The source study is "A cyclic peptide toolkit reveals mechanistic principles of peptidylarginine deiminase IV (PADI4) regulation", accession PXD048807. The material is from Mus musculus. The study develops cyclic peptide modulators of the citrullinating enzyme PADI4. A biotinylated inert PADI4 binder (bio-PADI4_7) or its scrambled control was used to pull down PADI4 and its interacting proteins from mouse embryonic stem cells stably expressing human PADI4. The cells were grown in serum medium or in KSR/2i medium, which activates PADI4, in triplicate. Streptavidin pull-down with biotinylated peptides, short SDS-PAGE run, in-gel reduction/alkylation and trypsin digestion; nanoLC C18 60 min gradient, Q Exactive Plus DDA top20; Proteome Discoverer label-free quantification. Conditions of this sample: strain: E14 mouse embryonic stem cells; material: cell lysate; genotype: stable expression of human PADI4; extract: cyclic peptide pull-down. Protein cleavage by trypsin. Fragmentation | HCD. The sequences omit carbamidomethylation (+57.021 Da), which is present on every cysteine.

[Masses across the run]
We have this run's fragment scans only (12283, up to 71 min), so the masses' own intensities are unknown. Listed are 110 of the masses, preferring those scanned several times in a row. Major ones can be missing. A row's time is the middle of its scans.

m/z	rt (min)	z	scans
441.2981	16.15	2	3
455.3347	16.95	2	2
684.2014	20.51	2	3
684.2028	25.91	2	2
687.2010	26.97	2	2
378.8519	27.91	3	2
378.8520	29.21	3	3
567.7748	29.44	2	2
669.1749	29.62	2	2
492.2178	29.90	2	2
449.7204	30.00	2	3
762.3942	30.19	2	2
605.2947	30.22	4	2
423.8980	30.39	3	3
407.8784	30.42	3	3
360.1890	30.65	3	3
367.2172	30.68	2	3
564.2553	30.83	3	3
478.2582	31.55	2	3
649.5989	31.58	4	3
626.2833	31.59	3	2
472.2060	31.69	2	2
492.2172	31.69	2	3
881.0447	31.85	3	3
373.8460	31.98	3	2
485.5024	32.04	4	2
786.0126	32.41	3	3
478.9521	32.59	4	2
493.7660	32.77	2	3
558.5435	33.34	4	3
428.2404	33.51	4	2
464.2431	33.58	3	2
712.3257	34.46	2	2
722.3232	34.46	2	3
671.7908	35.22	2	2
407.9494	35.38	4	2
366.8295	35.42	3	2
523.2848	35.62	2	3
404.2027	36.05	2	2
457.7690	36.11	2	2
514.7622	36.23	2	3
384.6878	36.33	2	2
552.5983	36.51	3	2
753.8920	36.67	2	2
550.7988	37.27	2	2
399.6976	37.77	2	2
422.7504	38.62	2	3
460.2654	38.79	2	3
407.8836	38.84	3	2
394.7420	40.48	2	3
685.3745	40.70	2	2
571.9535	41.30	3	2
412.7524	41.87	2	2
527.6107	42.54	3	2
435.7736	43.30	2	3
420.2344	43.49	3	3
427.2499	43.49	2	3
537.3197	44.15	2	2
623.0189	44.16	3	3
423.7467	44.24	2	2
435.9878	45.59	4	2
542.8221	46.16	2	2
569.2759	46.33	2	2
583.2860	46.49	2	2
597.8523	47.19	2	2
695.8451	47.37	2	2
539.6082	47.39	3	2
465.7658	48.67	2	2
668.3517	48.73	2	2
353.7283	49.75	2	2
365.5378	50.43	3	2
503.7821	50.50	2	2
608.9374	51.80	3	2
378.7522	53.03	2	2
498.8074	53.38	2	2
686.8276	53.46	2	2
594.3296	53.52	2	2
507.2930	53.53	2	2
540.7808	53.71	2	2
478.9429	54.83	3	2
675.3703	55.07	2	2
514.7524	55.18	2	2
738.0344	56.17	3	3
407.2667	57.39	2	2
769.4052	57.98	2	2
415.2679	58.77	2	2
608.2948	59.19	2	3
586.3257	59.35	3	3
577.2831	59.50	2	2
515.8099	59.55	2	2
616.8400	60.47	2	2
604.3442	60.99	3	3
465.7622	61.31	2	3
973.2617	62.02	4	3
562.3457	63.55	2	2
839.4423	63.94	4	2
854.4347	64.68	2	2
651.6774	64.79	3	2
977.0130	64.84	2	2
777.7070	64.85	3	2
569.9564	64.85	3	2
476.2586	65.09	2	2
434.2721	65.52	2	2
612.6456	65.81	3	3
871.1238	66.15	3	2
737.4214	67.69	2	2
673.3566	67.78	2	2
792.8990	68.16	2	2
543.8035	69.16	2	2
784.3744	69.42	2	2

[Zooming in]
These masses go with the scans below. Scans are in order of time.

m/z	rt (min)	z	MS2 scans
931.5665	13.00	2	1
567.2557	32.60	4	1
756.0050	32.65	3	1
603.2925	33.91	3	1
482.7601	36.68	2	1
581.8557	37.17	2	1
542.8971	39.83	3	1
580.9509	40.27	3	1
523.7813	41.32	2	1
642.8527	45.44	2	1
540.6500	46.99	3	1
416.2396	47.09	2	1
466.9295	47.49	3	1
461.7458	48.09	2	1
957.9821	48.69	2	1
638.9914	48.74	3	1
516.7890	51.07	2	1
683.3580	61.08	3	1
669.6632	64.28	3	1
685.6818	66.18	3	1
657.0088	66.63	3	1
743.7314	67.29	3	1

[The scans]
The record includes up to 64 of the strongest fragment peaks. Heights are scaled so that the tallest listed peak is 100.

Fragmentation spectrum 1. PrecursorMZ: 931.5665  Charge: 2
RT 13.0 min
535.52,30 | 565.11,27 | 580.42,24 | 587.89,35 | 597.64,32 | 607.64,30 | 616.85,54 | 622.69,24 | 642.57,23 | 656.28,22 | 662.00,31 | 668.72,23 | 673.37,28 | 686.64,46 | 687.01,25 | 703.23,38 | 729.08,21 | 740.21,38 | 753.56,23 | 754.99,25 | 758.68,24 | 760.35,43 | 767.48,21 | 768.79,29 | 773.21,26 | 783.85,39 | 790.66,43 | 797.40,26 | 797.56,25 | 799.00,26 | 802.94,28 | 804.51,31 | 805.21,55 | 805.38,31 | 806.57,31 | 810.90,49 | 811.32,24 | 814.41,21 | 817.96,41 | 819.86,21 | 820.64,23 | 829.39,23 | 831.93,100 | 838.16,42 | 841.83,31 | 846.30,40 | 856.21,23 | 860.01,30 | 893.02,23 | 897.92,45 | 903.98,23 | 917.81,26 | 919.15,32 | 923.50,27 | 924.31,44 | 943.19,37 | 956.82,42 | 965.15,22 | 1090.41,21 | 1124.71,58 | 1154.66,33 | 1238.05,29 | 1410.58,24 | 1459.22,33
Assigned peaks: nothing assigned
Ranked matches: unassigned

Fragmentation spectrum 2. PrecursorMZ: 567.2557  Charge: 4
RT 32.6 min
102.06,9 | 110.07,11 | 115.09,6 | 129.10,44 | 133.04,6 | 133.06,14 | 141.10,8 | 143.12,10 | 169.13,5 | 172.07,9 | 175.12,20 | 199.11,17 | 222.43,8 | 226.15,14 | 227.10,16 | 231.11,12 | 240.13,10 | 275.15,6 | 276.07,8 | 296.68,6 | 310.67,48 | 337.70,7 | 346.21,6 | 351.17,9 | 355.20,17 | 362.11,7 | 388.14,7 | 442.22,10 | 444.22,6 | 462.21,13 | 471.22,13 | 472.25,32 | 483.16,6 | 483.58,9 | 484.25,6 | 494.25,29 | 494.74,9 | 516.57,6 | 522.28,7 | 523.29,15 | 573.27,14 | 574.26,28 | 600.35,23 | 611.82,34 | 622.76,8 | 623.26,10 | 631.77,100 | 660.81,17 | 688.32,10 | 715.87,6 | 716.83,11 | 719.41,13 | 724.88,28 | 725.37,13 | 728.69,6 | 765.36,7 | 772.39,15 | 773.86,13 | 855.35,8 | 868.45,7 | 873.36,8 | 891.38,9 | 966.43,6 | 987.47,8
Assigned peaks: 175.12 y1 | 472.25 y4 | 600.35 y5 | 772.39 y7 | 494.25 y9++ | 574.26 y10++ | 631.77 y11++ | 688.32 y12++ | 716.83 y13++ | 891.38 b8 | 442.22 y8-NH3++ | 622.76 y11-H2O++ | 623.26 y11-NH3++ | 444.22 b4-H2O | 573.27 b5-H2O | 873.36 b8-H2O | 102.06 a1 | 172.07 int NG | 226.15 int KP | 276.07 int DC | 388.14 int SQGD | 133.04 C(cam) immonium
Ranked matches: {"EFKGEENGIDCSQGDKPAER": "secure"}

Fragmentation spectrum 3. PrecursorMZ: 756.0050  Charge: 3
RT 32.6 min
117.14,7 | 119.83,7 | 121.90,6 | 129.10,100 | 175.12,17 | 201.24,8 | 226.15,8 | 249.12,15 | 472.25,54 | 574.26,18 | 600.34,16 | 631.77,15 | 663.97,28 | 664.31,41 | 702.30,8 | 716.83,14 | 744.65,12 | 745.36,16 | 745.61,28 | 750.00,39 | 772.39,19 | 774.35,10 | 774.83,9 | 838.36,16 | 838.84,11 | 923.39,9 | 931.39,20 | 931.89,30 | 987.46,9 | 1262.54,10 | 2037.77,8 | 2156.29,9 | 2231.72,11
The same neutral mass as scan 2, in a different charge state and at about the same time. Recurring here: scan 2's y1, y4, y5, y7, y10++, y11++ and y13++.
Assigned peaks: 175.12 y1 | 472.25 y4 | 600.34 y5 | 772.39 y7 | 574.26 y10++ | 1262.54 y11 | 631.77 y11++ | 716.83 y13++ | 838.36 y15++ | 931.39 y17++ | 663.97 y18+++ | 702.30 b6-H2O | 987.46 b9-NH3 | 249.12 a2 | 750.00 precursor-H2O+++ | 226.15 int KP | 664.31 y18+++ M+1 | 931.89 y17++ M+1
Ranked matches: {"EFKGEENGIDCSQGDKPAER": "probable"}

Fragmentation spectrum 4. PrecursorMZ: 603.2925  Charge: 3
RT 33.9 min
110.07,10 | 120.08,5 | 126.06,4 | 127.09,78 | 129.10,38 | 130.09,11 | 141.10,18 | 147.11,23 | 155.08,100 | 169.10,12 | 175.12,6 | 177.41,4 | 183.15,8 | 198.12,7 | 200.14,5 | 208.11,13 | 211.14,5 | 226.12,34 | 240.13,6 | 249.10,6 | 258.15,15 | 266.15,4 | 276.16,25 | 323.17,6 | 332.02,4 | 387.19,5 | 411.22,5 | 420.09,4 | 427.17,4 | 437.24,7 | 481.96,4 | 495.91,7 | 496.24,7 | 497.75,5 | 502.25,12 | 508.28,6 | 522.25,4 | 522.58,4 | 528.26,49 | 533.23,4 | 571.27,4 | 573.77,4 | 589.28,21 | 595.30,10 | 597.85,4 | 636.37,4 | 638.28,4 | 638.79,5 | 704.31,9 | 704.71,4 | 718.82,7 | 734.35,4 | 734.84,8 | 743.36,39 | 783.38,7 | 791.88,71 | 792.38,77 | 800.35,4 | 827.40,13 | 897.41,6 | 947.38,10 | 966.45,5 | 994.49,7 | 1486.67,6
Assigned peaks: 147.11 y1 | 276.16 y2 | 502.25 y4 | 589.28 y5 | 704.31 y6 | 947.38 y8 | 573.77 y10++ | 638.28 y11++ | 743.36 y13++ | 791.88 y14++ | 528.26 y14+++ | 827.40 y15++ | 155.08 b2 | 226.12 b3 | 323.17 b4 | 129.10 y1-H2O | 130.09 y1-NH3 | 258.15 y2-H2O | 387.19 y3-H2O | 571.27 y5-H2O | 734.35 y13-H2O++ | 734.84 y13-NH3++ | 783.38 y14-NH3++ | 208.11 b3-H2O | 127.09 a2 | 198.12 a3 | 141.10 int PA-CO | 169.10 int PA | 183.15 int PL-CO | 200.14 int AK | 211.14 int PL | 266.15 int PAP | 411.22 int PLEA | 437.24 int PPLE | 508.28 int PPLEA | 636.37 int PPLEAK | 638.79 y11++ M+1 | 792.38 y14++ M+1
Ranked matches: {"GPAPPLEAKNEDSPEEK": "secure"}

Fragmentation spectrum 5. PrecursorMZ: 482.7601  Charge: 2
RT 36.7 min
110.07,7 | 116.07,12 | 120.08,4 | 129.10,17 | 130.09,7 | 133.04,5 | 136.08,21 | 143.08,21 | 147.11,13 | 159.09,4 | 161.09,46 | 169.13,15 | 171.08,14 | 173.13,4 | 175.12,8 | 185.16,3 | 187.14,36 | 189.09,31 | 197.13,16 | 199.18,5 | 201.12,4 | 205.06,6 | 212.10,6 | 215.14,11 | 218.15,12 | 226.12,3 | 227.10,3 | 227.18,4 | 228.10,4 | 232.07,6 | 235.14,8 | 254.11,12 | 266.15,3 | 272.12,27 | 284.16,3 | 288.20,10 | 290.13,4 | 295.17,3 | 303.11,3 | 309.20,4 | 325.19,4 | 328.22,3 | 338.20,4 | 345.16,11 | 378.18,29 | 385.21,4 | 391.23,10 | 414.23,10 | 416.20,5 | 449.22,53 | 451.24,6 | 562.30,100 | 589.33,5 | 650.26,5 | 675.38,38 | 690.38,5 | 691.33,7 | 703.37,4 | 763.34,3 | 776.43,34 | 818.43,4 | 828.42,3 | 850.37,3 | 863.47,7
Assigned peaks: 147.11 y1 | 218.15 y2 | 378.18 y3 | 449.22 y4 | 562.30 y5 | 675.38 y6 | 338.20 y6++ | 776.43 y7 | 863.47 y8 | 189.09 b2 | 290.13 b3 | 129.10 y1-H2O | 130.09 y1-NH3 | 201.12 y2-NH3 | 171.08 b2-H2O | 272.12 b3-H2O | 385.21 b4-H2O | 161.09 a2 | 187.14 int TI-CO | 197.13 int TI-H2O | 199.18 int IL-CO | 215.14 int TI | 227.18 int IL | 232.07 int AC | 303.11 int ACA | 328.22 int TIL | 345.16 int LAC | 416.20 int LACA | 133.04 C(cam) immonium
Ranked matches: {"TSTILACAK": "secure"}

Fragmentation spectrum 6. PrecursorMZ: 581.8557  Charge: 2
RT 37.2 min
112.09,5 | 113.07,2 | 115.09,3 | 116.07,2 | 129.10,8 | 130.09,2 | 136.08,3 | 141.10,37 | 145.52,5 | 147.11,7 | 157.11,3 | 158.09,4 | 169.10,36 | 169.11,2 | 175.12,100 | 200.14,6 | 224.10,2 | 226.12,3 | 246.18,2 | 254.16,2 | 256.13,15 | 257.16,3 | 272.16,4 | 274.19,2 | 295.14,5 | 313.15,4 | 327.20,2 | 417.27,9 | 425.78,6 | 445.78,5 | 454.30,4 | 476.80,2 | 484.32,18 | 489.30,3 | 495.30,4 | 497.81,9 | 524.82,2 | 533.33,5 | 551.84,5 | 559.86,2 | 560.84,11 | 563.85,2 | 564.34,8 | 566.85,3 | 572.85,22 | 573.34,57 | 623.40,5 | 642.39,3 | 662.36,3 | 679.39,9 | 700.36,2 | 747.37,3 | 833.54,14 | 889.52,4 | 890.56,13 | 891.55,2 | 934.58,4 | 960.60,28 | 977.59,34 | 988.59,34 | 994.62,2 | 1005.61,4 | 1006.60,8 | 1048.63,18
Assigned peaks: 175.12 y1 | 274.19 y2 | 484.32 y4 | 425.78 y7++ | 454.30 y8++ | 994.62 y9 | 497.81 y9++ | 533.33 y10++ | 169.10 b2 | 256.13 b3 | 313.15 b4 | 679.39 b7 | 889.52 b9 | 988.59 b10 | 157.11 y1-H2O | 158.09 y1-NH3 | 257.16 y2-NH3 | 623.40 y5-NH3 | 833.54 y7-NH3 | 417.27 y7-NH3++ | 890.56 y8-NH3 | 445.78 y8-NH3++ | 977.59 y9-NH3 | 489.30 y9-NH3++ | 1048.63 y10-NH3 | 524.82 y10-NH3++ | 295.14 b4-H2O | 662.36 b7-NH3 | 141.10 a2 | 960.60 a10 | 572.85 precursor-H2O++ | 573.34 precursor-NH3++ | 254.16 int RP | 112.09 R-NH3 immonium
Ranked matches: {"PASGPIRPIVR": "probable"}

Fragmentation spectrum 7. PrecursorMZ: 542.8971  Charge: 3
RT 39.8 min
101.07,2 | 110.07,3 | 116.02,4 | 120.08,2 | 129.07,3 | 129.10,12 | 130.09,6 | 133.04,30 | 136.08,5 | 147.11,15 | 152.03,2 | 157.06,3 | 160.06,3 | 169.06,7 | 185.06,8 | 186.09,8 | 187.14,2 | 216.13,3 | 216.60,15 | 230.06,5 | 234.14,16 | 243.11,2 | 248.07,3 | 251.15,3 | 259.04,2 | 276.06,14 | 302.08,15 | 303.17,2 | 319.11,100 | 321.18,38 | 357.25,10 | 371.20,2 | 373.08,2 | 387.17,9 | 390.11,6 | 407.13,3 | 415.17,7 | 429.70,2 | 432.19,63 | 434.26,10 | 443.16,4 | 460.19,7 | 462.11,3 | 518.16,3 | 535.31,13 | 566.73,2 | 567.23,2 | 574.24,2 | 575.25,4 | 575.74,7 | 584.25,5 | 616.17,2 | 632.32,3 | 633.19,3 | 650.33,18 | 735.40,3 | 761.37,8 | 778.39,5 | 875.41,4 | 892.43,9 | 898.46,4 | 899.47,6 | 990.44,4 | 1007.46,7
Assigned peaks: nothing assigned
Ranked matches: none found

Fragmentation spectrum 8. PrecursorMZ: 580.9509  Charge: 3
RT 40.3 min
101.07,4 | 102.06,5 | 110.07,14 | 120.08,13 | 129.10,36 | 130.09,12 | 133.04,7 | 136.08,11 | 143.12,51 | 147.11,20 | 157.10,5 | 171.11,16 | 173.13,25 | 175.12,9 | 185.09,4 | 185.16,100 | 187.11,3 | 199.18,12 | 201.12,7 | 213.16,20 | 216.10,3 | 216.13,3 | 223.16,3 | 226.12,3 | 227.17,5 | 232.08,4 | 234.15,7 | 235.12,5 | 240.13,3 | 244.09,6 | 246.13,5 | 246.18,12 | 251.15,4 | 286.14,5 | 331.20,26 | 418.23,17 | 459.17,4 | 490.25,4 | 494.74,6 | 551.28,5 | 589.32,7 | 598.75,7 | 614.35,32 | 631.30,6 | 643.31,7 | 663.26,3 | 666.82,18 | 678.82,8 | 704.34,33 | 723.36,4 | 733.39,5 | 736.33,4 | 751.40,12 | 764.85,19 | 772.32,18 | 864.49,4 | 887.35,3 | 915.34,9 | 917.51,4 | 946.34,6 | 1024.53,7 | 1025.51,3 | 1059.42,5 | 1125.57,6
Assigned peaks: 147.11 y1 | 234.15 y2 | 331.20 y3 | 418.23 y4 | 614.35 y6 | 751.40 y7 | 864.49 y8 | 1024.53 y9 | 1125.57 y10 | 643.31 y11++ | 678.82 y12++ | 736.33 y13++ | 764.85 y14++ | 213.16 b2 | 129.10 y1-H2O | 130.09 y1-NH3 | 216.13 y2-H2O | 157.10 y3-H2O++ | 733.39 y7-H2O | 185.16 a2 | 185.09 int SP | 187.11 int VS | 223.16 int LH-CO | 232.08 int AC | 235.12 int HP | 244.09 int GDA | 251.15 int LH | 110.07 H immonium | 133.04 C(cam) immonium
Ranked matches: {"LVGDACTCLHPVSPSK": "secure"}

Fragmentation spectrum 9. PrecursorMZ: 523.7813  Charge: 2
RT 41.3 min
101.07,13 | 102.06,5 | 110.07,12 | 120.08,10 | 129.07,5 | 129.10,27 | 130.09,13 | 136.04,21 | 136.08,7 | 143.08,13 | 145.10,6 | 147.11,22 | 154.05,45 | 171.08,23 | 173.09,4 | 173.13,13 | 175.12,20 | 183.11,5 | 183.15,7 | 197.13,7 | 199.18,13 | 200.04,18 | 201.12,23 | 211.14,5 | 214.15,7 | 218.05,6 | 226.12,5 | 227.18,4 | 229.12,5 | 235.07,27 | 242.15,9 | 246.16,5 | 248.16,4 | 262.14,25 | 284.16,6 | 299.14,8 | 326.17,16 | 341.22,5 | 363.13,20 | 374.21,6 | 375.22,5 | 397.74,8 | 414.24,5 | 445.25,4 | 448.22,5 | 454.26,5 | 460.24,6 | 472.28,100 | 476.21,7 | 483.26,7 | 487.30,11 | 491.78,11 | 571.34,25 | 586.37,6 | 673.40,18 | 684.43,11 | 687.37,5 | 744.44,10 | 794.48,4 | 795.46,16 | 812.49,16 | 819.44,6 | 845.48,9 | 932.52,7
Assigned peaks: 147.11 y1 | 262.14 y2 | 375.22 y3 | 472.28 y4 | 571.34 y5 | 684.43 y6 | 812.49 y7 | 235.07 b2 | 363.13 b3 | 476.21 b4 | 129.10 y1-H2O | 130.09 y1-NH3 | 454.26 y4-H2O | 794.48 y7-H2O | 795.46 y7-NH3 | 397.74 y7-H2O++ | 171.08 b2-CH4SO | 299.14 b3-CH4SO | 491.78 precursor-CH4SO++ | 326.17 int PLD | 341.22 int QIV | 101.07 Q immonium
Ranked matches: {"SM[Oxidation]QIVPLDK": "secure"}

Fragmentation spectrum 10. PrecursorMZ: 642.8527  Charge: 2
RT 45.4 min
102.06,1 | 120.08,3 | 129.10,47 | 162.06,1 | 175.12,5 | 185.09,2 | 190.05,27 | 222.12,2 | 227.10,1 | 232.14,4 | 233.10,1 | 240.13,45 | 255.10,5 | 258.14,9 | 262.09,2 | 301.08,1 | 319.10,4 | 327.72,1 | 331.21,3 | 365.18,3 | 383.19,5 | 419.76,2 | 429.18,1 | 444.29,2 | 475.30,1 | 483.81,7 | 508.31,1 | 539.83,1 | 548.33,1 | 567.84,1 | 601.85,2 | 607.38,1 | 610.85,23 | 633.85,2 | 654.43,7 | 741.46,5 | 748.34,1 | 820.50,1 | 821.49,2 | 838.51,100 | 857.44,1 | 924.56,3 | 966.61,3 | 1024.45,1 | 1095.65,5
Assigned peaks: 175.12 y1 | 232.14 y2 | 258.14 b2 | 857.44 b7 | 240.13 b2-H2O | 633.85 precursor-H2O++ | 102.06 E immonium
Ranked matches: {"KESLENRVPGR": "uncertain"}

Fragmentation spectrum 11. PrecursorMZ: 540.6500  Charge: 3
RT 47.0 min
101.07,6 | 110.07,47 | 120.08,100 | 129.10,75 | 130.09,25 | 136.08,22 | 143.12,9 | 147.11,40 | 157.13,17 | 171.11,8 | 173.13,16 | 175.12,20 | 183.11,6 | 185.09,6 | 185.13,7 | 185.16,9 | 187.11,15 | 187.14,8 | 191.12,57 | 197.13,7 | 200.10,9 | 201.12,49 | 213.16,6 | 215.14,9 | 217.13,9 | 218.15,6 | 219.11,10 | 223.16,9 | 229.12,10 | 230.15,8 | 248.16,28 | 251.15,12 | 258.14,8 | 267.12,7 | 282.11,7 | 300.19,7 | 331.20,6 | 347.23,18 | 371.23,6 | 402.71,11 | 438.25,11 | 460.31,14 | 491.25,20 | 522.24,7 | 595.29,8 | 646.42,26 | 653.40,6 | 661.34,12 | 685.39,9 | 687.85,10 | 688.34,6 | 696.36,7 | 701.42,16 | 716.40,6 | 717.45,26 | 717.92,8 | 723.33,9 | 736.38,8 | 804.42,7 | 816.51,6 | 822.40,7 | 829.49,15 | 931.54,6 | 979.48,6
Assigned peaks: 147.11 y1 | 248.16 y2 | 347.23 y3 | 460.31 y4 | 646.42 y6 | 717.45 y7 | 816.51 y8 | 931.54 y9 | 701.42 y13++ | 219.11 b2 | 804.42 b7 | 402.71 b7++ | 129.10 y1-H2O | 130.09 y1-NH3 | 230.15 y2-H2O | 191.12 a2 | 143.12 int VA-CO | 171.11 int VA | 173.13 int VT-CO | 183.11 int VT-H2O | 185.16 int VI-CO | 187.11 int SV | 201.12 int VT | 213.16 int VI | 258.14 int VAS | 300.19 int SVI | 371.23 int ASVI | 120.08 F immonium
Ranked matches: {"AFKDKVDVASVIVTK": "secure"}

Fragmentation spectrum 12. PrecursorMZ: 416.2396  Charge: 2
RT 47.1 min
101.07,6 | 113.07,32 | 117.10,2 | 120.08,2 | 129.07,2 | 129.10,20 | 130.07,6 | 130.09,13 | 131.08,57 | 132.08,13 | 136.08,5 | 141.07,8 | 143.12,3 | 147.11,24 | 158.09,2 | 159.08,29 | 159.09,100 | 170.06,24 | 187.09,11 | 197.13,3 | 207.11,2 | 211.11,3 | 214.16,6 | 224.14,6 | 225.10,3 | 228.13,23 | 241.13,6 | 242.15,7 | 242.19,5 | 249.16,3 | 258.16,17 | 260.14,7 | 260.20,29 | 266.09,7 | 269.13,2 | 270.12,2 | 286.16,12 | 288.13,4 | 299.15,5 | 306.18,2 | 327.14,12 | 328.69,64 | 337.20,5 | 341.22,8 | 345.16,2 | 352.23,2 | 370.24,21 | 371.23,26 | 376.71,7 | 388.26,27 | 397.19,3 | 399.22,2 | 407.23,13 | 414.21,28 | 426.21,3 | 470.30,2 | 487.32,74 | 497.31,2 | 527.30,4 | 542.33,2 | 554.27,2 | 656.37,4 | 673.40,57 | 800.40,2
Assigned peaks: 147.11 y1 | 260.20 y2 | 388.26 y3 | 487.32 y4 | 673.40 y5 | 337.20 y5++ | 159.08 b2 | 345.16 b3 | 129.10 y1-H2O | 130.09 y1-NH3 | 242.19 y2-H2O | 370.24 y3-H2O | 371.23 y3-NH3 | 470.30 y4-NH3 | 656.37 y5-NH3 | 328.69 y5-NH3++ | 141.07 b2-H2O | 327.14 b3-H2O | 426.21 b4-H2O | 554.27 b5-H2O | 131.08 a2 | 407.23 precursor-H2O++ | 214.16 int QL-CO | 228.13 int VQ | 242.15 int QL | 258.16 int WV-CO | 260.14 int TW-CO | 270.12 int TW-H2O | 286.16 int WV | 288.13 int TW | 341.22 int VQL | 414.21 int WVQ | 527.30 int WVQL | 101.07 Q immonium | 159.09 W immonium
Ranked matches: {"GTWVQLK": "secure"}

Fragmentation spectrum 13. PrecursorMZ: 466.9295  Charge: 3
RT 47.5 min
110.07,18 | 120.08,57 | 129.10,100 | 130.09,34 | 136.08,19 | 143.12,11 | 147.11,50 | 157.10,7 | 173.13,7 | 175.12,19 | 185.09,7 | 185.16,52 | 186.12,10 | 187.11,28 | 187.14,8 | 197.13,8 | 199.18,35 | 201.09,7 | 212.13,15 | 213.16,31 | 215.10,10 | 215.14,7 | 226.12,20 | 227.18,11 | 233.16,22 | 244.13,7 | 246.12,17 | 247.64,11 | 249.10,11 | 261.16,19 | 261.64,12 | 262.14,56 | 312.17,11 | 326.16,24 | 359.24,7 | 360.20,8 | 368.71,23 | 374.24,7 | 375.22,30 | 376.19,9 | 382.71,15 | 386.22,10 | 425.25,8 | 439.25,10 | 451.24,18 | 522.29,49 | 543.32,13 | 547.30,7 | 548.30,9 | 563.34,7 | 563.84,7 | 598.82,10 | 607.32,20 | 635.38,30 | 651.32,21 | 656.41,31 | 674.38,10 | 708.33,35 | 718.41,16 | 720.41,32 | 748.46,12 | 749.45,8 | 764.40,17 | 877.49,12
Assigned peaks: 147.11 y1 | 262.14 y2 | 375.22 y3 | 522.29 y4 | 635.38 y5 | 748.46 y6 | 607.32 y10++ | 186.12 b2 | 451.24 b4 | 226.12 b4++ | 261.64 b5++ | 651.32 b6 | 326.16 b6++ | 764.40 b7 | 382.71 b7++ | 877.49 b8 | 439.25 b8++ | 129.10 y1-H2O | 130.09 y1-NH3 | 244.13 y2-H2O | 598.82 y10-NH3++ | 199.18 int IL-CO | 201.09 int AE | 227.18 int IL | 233.16 int LF-CO | 261.16 int LF | 374.24 int ILF | 376.19 int FLD | 110.07 H immonium | 120.08 F immonium
Ranked matches: {"GKQHAEILFLDK": "secure"}

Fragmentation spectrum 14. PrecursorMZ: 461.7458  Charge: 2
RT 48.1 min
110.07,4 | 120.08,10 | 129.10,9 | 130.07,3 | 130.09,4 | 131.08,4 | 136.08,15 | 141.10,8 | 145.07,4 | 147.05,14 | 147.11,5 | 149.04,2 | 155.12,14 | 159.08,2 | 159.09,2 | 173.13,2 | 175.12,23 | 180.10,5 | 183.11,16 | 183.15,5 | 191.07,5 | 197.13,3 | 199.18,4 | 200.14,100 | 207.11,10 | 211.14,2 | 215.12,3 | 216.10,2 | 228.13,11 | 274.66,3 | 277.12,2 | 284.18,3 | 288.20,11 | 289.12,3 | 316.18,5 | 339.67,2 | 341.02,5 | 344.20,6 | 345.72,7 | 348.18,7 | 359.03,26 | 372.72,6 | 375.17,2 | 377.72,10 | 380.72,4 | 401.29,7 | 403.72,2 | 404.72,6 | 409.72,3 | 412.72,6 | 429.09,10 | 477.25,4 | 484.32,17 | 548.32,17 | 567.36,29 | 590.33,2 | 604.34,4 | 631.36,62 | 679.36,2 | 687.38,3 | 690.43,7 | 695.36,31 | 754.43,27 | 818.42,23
Assigned peaks: 175.12 y1 | 288.20 y2 | 401.29 y3 | 548.32 y4 | 274.66 y4++ | 695.36 y5 | 348.18 y5++ | 404.72 y6++ | 228.13 b2 | 375.17 b3 | 484.32 y4-CH4SO | 631.36 y5-CH4SO | 316.18 y5-CH4SO++ | 339.67 y5-NH3++ | 372.72 y6-CH4SO++ | 200.14 a2
Ranked matches: {"NIM[Oxidation]M[Oxidation]LLR": "secure"}

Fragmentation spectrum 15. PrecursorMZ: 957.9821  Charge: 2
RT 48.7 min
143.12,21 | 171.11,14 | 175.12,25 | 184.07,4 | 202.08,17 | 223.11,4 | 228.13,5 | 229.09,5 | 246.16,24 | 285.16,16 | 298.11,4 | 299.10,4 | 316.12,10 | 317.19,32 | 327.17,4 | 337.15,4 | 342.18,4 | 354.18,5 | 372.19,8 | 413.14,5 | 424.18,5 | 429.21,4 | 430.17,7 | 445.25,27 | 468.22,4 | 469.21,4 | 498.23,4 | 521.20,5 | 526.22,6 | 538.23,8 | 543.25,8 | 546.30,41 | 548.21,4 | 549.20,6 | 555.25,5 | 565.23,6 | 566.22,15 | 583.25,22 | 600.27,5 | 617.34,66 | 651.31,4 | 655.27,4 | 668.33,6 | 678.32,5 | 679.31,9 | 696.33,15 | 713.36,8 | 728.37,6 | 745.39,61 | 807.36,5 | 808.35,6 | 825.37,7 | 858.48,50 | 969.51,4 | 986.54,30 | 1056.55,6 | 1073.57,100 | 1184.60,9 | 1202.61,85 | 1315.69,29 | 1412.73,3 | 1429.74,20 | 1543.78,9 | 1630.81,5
Assigned peaks: 175.12 y1 | 246.16 y2 | 317.19 y3 | 445.25 y4 | 546.30 y5 | 617.34 y6 | 745.39 y7 | 858.48 y8 | 986.54 y9 | 1073.57 y10 | 1202.61 y11 | 1315.69 y12 | 1429.74 y13 | 1543.78 y14 | 1630.81 y15 | 171.11 b2 | 285.16 b3 | 372.19 b4 | 600.27 b6 | 713.36 b7 | 728.37 y7-NH3 | 969.51 y9-NH3 | 1056.55 y10-NH3 | 1184.60 y11-H2O | 354.18 b4-H2O | 468.22 b5-H2O | 469.21 b5-NH3 | 583.25 b6-NH3 | 696.33 b7-NH3 | 825.37 b8-NH3 | 143.12 a2 | 184.07 int NS-H2O | 202.08 int NS | 228.13 int IN | 229.09 int NN | 298.11 int NSN-H2O | 316.12 int NSN | 342.18 int NNL | 429.21 int INSN | 430.17 int NSNN
Ranked matches: {"GINSNNLESQLQATQAAR": "secure"}

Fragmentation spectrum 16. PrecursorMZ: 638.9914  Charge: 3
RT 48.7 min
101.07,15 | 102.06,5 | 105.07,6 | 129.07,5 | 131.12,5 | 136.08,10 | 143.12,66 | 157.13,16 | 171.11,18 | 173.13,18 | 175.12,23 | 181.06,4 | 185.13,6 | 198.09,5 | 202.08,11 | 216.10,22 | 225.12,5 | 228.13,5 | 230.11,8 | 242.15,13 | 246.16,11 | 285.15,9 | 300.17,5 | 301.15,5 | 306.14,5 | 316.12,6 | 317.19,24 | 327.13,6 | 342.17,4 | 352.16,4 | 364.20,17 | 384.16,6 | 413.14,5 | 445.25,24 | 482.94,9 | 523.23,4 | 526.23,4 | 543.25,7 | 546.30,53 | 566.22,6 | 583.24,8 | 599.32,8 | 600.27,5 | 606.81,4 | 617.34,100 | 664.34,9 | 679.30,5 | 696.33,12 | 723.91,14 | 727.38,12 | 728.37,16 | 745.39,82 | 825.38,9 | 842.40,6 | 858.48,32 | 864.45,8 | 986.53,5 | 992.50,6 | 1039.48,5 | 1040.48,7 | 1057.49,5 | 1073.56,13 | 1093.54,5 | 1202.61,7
Same neutral mass as scan 15, at another charge and at about the same time. Recurring here: that scan's y3, y4, y5, y6, y7, y8, y10 and y11.
Assigned peaks: 175.12 y1 | 246.16 y2 | 317.19 y3 | 445.25 y4 | 546.30 y5 | 617.34 y6 | 745.39 y7 | 858.48 y8 | 1073.56 y10 | 1202.61 y11 | 171.11 b2 | 285.15 b3 | 600.27 b6 | 842.40 b8 | 1057.49 b10 | 300.17 y3-NH3 | 599.32 y6-H2O | 727.38 y7-H2O | 728.37 y7-NH3 | 364.20 y7-H2O++ | 583.24 b6-NH3 | 696.33 b7-NH3 | 825.38 b8-NH3 | 1039.48 b10-H2O | 143.12 a2 | 198.09 int SQ-H2O | 202.08 int NS | 216.10 int SQ | 228.13 int IN | 230.11 int TQ | 242.15 int QL | 301.15 int QAT | 316.12 int NSN | 342.17 int NNL | 101.07 Q immonium | 102.06 E immonium
Ranked matches: {"GINSNNLESQLQATQAAR": "secure"}

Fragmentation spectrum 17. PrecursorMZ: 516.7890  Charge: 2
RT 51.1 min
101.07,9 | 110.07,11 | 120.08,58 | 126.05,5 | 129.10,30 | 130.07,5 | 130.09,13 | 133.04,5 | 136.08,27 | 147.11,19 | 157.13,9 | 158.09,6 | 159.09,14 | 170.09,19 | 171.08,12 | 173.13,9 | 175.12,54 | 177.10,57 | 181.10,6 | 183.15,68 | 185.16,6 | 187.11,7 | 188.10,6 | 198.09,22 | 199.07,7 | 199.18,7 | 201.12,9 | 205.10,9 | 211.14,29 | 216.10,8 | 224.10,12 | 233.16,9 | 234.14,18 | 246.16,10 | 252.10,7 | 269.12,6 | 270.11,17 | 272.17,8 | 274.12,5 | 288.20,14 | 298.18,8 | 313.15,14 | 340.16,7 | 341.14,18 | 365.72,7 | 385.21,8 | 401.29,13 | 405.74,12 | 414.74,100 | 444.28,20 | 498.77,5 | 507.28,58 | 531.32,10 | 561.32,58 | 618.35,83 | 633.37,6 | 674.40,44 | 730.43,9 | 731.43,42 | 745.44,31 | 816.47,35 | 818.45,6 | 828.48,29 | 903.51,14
Assigned peaks: 147.11 y1 | 234.14 y2 | 444.28 y4 | 531.32 y5 | 618.35 y6 | 731.43 y7 | 828.48 y8 | 414.74 y8++ | 205.10 b2 | 129.10 y1-H2O | 130.09 y1-NH3 | 405.74 y8-H2O++ | 177.10 a2 | 298.18 int PLS | 385.21 int PLSS | 120.08 F immonium
Ranked matches: {"GFPLSSPISK": "secure"}
Probable second peptide in the scan: QSAALCLLR (2+, m/z 516.29): 175.12 y1 | 216.10 b2 | 288.20 y2 | 401.29 y3 | 561.32 y4 | 674.40 y5 | 745.44 y6 | 816.47 y7 | 903.51 y8

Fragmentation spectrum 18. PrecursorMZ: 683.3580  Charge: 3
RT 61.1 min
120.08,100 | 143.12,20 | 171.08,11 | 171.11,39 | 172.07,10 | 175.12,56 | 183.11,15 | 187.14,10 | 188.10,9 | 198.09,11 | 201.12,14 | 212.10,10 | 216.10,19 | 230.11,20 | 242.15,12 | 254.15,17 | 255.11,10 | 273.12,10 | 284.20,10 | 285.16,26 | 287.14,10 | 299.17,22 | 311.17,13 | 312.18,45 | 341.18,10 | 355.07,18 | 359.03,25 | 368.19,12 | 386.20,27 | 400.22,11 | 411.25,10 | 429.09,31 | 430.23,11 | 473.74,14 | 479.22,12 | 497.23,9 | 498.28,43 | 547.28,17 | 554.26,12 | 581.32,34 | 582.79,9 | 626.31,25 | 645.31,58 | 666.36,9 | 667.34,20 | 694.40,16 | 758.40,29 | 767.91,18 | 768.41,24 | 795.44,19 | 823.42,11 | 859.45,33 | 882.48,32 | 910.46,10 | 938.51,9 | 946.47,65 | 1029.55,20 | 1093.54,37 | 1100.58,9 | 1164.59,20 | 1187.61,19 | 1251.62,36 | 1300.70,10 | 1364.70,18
Assigned peaks: 175.12 y1 | 312.18 y2 | 411.25 y3 | 498.28 y4 | 645.31 y5 | 758.40 y6 | 859.45 y7 | 430.23 y7++ | 946.47 y8 | 473.74 y8++ | 1093.54 y9 | 547.28 y9++ | 1164.59 y10 | 582.79 y10++ | 1251.62 y11 | 626.31 y11++ | 1364.70 y12 | 767.91 y14++ | 171.11 b2 | 285.16 b3 | 386.20 b4 | 581.32 y5-CH4SO | 694.40 y6-CH4SO | 795.44 y7-CH4SO | 882.48 y8-CH4SO | 1029.55 y9-CH4SO | 1100.58 y10-CH4SO | 1187.61 y11-CH4SO | 1300.70 y12-CH4SO | 823.42 y15-NH3++ | 368.19 b4-H2O | 497.23 b5-NH3 | 554.26 b6-NH3 | 666.36 b7-H2O | 667.34 b7-NH3 | 143.12 a2 | 172.07 int GN | 183.11 int IS-H2O | 188.10 int NT-CO | 198.09 int NT-H2O | 201.12 int IS | 212.10 int TQ-H2O | 216.10 int NT | 230.11 int TQ | 255.11 int GNT-H2O | 273.12 int GNT | 284.20 int GII | 287.14 int TQG | 299.17 int QGI | 400.22 int TQGI | 120.08 F immonium | 768.41 y14++ M+1
Ranked matches: {"LGNTQGIISAFSTIM[Oxidation]SVHR": "secure"}

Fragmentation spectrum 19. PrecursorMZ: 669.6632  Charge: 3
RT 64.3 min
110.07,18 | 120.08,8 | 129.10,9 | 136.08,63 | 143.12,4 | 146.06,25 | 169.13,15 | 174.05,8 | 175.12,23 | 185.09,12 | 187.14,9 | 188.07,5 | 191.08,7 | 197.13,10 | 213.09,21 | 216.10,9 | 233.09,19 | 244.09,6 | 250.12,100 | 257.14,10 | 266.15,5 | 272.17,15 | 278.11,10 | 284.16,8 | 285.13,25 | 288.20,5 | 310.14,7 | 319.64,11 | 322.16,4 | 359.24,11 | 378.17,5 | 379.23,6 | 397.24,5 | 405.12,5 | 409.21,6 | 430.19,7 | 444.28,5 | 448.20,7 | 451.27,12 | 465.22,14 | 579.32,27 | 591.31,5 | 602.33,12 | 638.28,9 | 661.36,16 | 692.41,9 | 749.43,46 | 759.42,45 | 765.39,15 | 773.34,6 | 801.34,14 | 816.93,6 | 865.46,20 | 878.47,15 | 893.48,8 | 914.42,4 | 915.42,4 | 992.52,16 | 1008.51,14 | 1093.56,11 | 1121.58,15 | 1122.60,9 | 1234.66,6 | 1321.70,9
Assigned peaks: 175.12 y1 | 288.20 y2 | 451.27 y3 | 579.32 y4 | 692.41 y5 | 749.43 y6 | 878.47 y7 | 992.52 y8 | 1093.56 y9 | 285.13 b2 | 448.20 b3 | 638.28 b4 | 319.64 b4++ | 801.34 b5 | 914.42 b6 | 430.19 b3-H2O | 257.14 a2 | 773.34 a5 | 110.07 H immonium | 120.08 F immonium | 136.08 Y immonium | 915.42 b6 M+1
Ranked matches: {"HFYW[Trp->Kynurenin]YLTNEGIQYLR": "probable"}

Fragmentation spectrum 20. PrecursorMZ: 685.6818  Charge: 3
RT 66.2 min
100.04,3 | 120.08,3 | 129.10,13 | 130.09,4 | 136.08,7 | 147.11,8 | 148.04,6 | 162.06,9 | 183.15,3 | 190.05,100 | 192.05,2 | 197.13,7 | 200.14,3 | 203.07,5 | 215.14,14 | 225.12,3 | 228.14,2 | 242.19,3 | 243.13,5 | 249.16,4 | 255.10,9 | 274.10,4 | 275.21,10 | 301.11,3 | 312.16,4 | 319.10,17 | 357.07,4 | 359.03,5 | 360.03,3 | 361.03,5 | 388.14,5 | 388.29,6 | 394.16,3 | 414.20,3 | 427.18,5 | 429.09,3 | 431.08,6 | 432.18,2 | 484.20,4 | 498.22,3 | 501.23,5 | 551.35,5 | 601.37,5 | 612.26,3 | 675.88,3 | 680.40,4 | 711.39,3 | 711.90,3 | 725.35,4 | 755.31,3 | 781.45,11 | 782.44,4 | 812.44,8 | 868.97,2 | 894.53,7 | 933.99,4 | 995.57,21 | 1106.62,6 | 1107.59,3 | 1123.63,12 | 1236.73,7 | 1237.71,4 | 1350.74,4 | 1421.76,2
Assigned peaks: 147.11 y1 | 275.21 y2 | 388.29 y3 | 551.35 y4 | 680.40 y5 | 781.45 y6 | 894.53 y7 | 995.57 y8 | 1123.63 y9 | 1236.73 y10 | 675.88 y11++ | 711.39 y12++ | 812.44 y14++ | 868.97 y15++ | 190.05 b1 | 319.10 b2 | 432.18 b3 | 129.10 y1-H2O | 130.09 y1-NH3 | 1106.62 y9-NH3 | 255.10 b2-CH4SO | 755.31 b7-CH4SO | 162.06 a1 | 197.13 int TL-H2O | 200.14 int NL-CO | 203.07 int SD | 215.14 int TL | 225.12 int EL-H2O | 228.14 int NL | 242.19 int LK | 243.13 int EL | 274.10 int SDA | 301.11 int DAN | 388.14 int SDAN | 394.16 int TEY | 414.20 int DANL | 136.08 Y immonium
Ranked matches: {"[Acetyl]-M[Oxidation]ELSDANLQTLTEYLKK": "secure"}

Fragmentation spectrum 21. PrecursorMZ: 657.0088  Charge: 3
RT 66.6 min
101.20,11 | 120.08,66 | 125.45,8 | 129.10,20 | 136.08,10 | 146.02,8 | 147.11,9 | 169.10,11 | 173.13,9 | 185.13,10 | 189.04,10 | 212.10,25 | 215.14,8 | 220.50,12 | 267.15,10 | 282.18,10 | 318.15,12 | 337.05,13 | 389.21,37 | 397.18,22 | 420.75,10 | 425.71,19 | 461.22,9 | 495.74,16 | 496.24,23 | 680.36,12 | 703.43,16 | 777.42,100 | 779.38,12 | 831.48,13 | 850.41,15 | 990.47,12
Assigned peaks: 147.11 y1 | 397.18 y3 | 496.24 y4 | 680.36 y6 | 777.42 y7 | 389.21 y7++ | 779.38 b7 | 850.41 b8 | 129.10 y1-H2O | 990.47 b10-H2O | 169.10 int PA | 185.13 int AI | 282.18 int ALP | 136.08 Y immonium
Ranked matches: {"YAICSALAASALPALVM[Dioxidation]SK": "uncertain"}

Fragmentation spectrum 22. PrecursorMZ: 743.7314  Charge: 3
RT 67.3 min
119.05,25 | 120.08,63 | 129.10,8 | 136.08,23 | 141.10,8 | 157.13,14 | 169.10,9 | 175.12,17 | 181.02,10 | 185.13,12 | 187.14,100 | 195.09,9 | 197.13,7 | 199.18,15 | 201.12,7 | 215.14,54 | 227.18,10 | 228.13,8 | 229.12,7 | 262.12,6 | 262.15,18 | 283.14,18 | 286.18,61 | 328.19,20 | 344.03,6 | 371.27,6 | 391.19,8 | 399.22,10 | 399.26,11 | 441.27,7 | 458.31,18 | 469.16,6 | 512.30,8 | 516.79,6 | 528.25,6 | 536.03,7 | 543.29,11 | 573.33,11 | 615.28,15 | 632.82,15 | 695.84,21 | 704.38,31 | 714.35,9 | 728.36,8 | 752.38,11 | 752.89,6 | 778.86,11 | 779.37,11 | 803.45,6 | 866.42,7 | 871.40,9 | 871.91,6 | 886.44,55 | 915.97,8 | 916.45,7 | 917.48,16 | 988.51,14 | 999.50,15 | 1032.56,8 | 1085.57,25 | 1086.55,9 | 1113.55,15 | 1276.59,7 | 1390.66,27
Assigned peaks: 175.12 y1 | 262.15 y2 | 391.19 y3 | 528.25 y4 | 615.28 y5 | 728.36 y6 | 886.44 y8 | 999.50 y9 | 1113.55 y10 | 1390.66 y13 | 695.84 y13++ | 752.38 y14++ | 866.42 y16++ | 915.97 y17++ | 215.14 b2 | 286.18 b3 | 399.26 b4 | 197.13 b2-H2O | 187.14 a2 | 371.27 a4 | 157.13 int IA-CO | 185.13 int IA | 199.18 int LI-CO | 201.12 int IS | 227.18 int LI | 228.13 int NI | 229.12 int DL | 328.19 int IVD | 441.27 int IVDL | 136.08 Y immonium
Ranked matches: {"TIAIVDLIGGYNIGTISHESR": "secure"}
Probable second peptide in the scan: GHNCPKPVLNFYEANFPANVMDVIAR (4+, m/z 744.12): 195.09 b2 | 458.31 y4 | 469.16 b4 | 573.33 y5 | 704.38 y6 | 803.45 y7 | 917.48 y8 | 1085.57 y10

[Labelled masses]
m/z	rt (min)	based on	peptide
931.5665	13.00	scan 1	unknown
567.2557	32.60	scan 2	EFKGEENGIDCSQGDKPAER
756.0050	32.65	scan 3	EFKGEENGIDCSQGDKPAER
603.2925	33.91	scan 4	GPAPPLEAKNEDSPEEK
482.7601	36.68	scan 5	TSTILACAK
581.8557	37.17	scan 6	PASGPIRPIVR
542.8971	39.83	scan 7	unknown
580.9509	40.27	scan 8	LVGDACTCLHPVSPSK
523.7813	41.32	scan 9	SM[Oxidation]QIVPLDK
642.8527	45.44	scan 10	KESLENRVPGR (only a guess)
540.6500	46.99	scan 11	AFKDKVDVASVIVTK
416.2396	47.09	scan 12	GTWVQLK
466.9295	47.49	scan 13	GKQHAEILFLDK
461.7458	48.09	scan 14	NIM[Oxidation]M[Oxidation]LLR
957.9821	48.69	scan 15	GINSNNLESQLQATQAAR
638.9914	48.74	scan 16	GINSNNLESQLQATQAAR
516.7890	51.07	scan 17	GFPLSSPISK
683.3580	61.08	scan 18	LGNTQGIISAFSTIM[Oxidation]SVHR
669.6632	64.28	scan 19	HFYW[Trp->Kynurenin]YLTNEGIQYLR
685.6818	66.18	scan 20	[Acetyl]-M[Oxidation]ELSDANLQTLTEYLKK
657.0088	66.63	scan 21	YAICSALAASALPALVM[Dioxidation]SK (only a guess)
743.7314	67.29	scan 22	TIAIVDLIGGYNIGTISHESR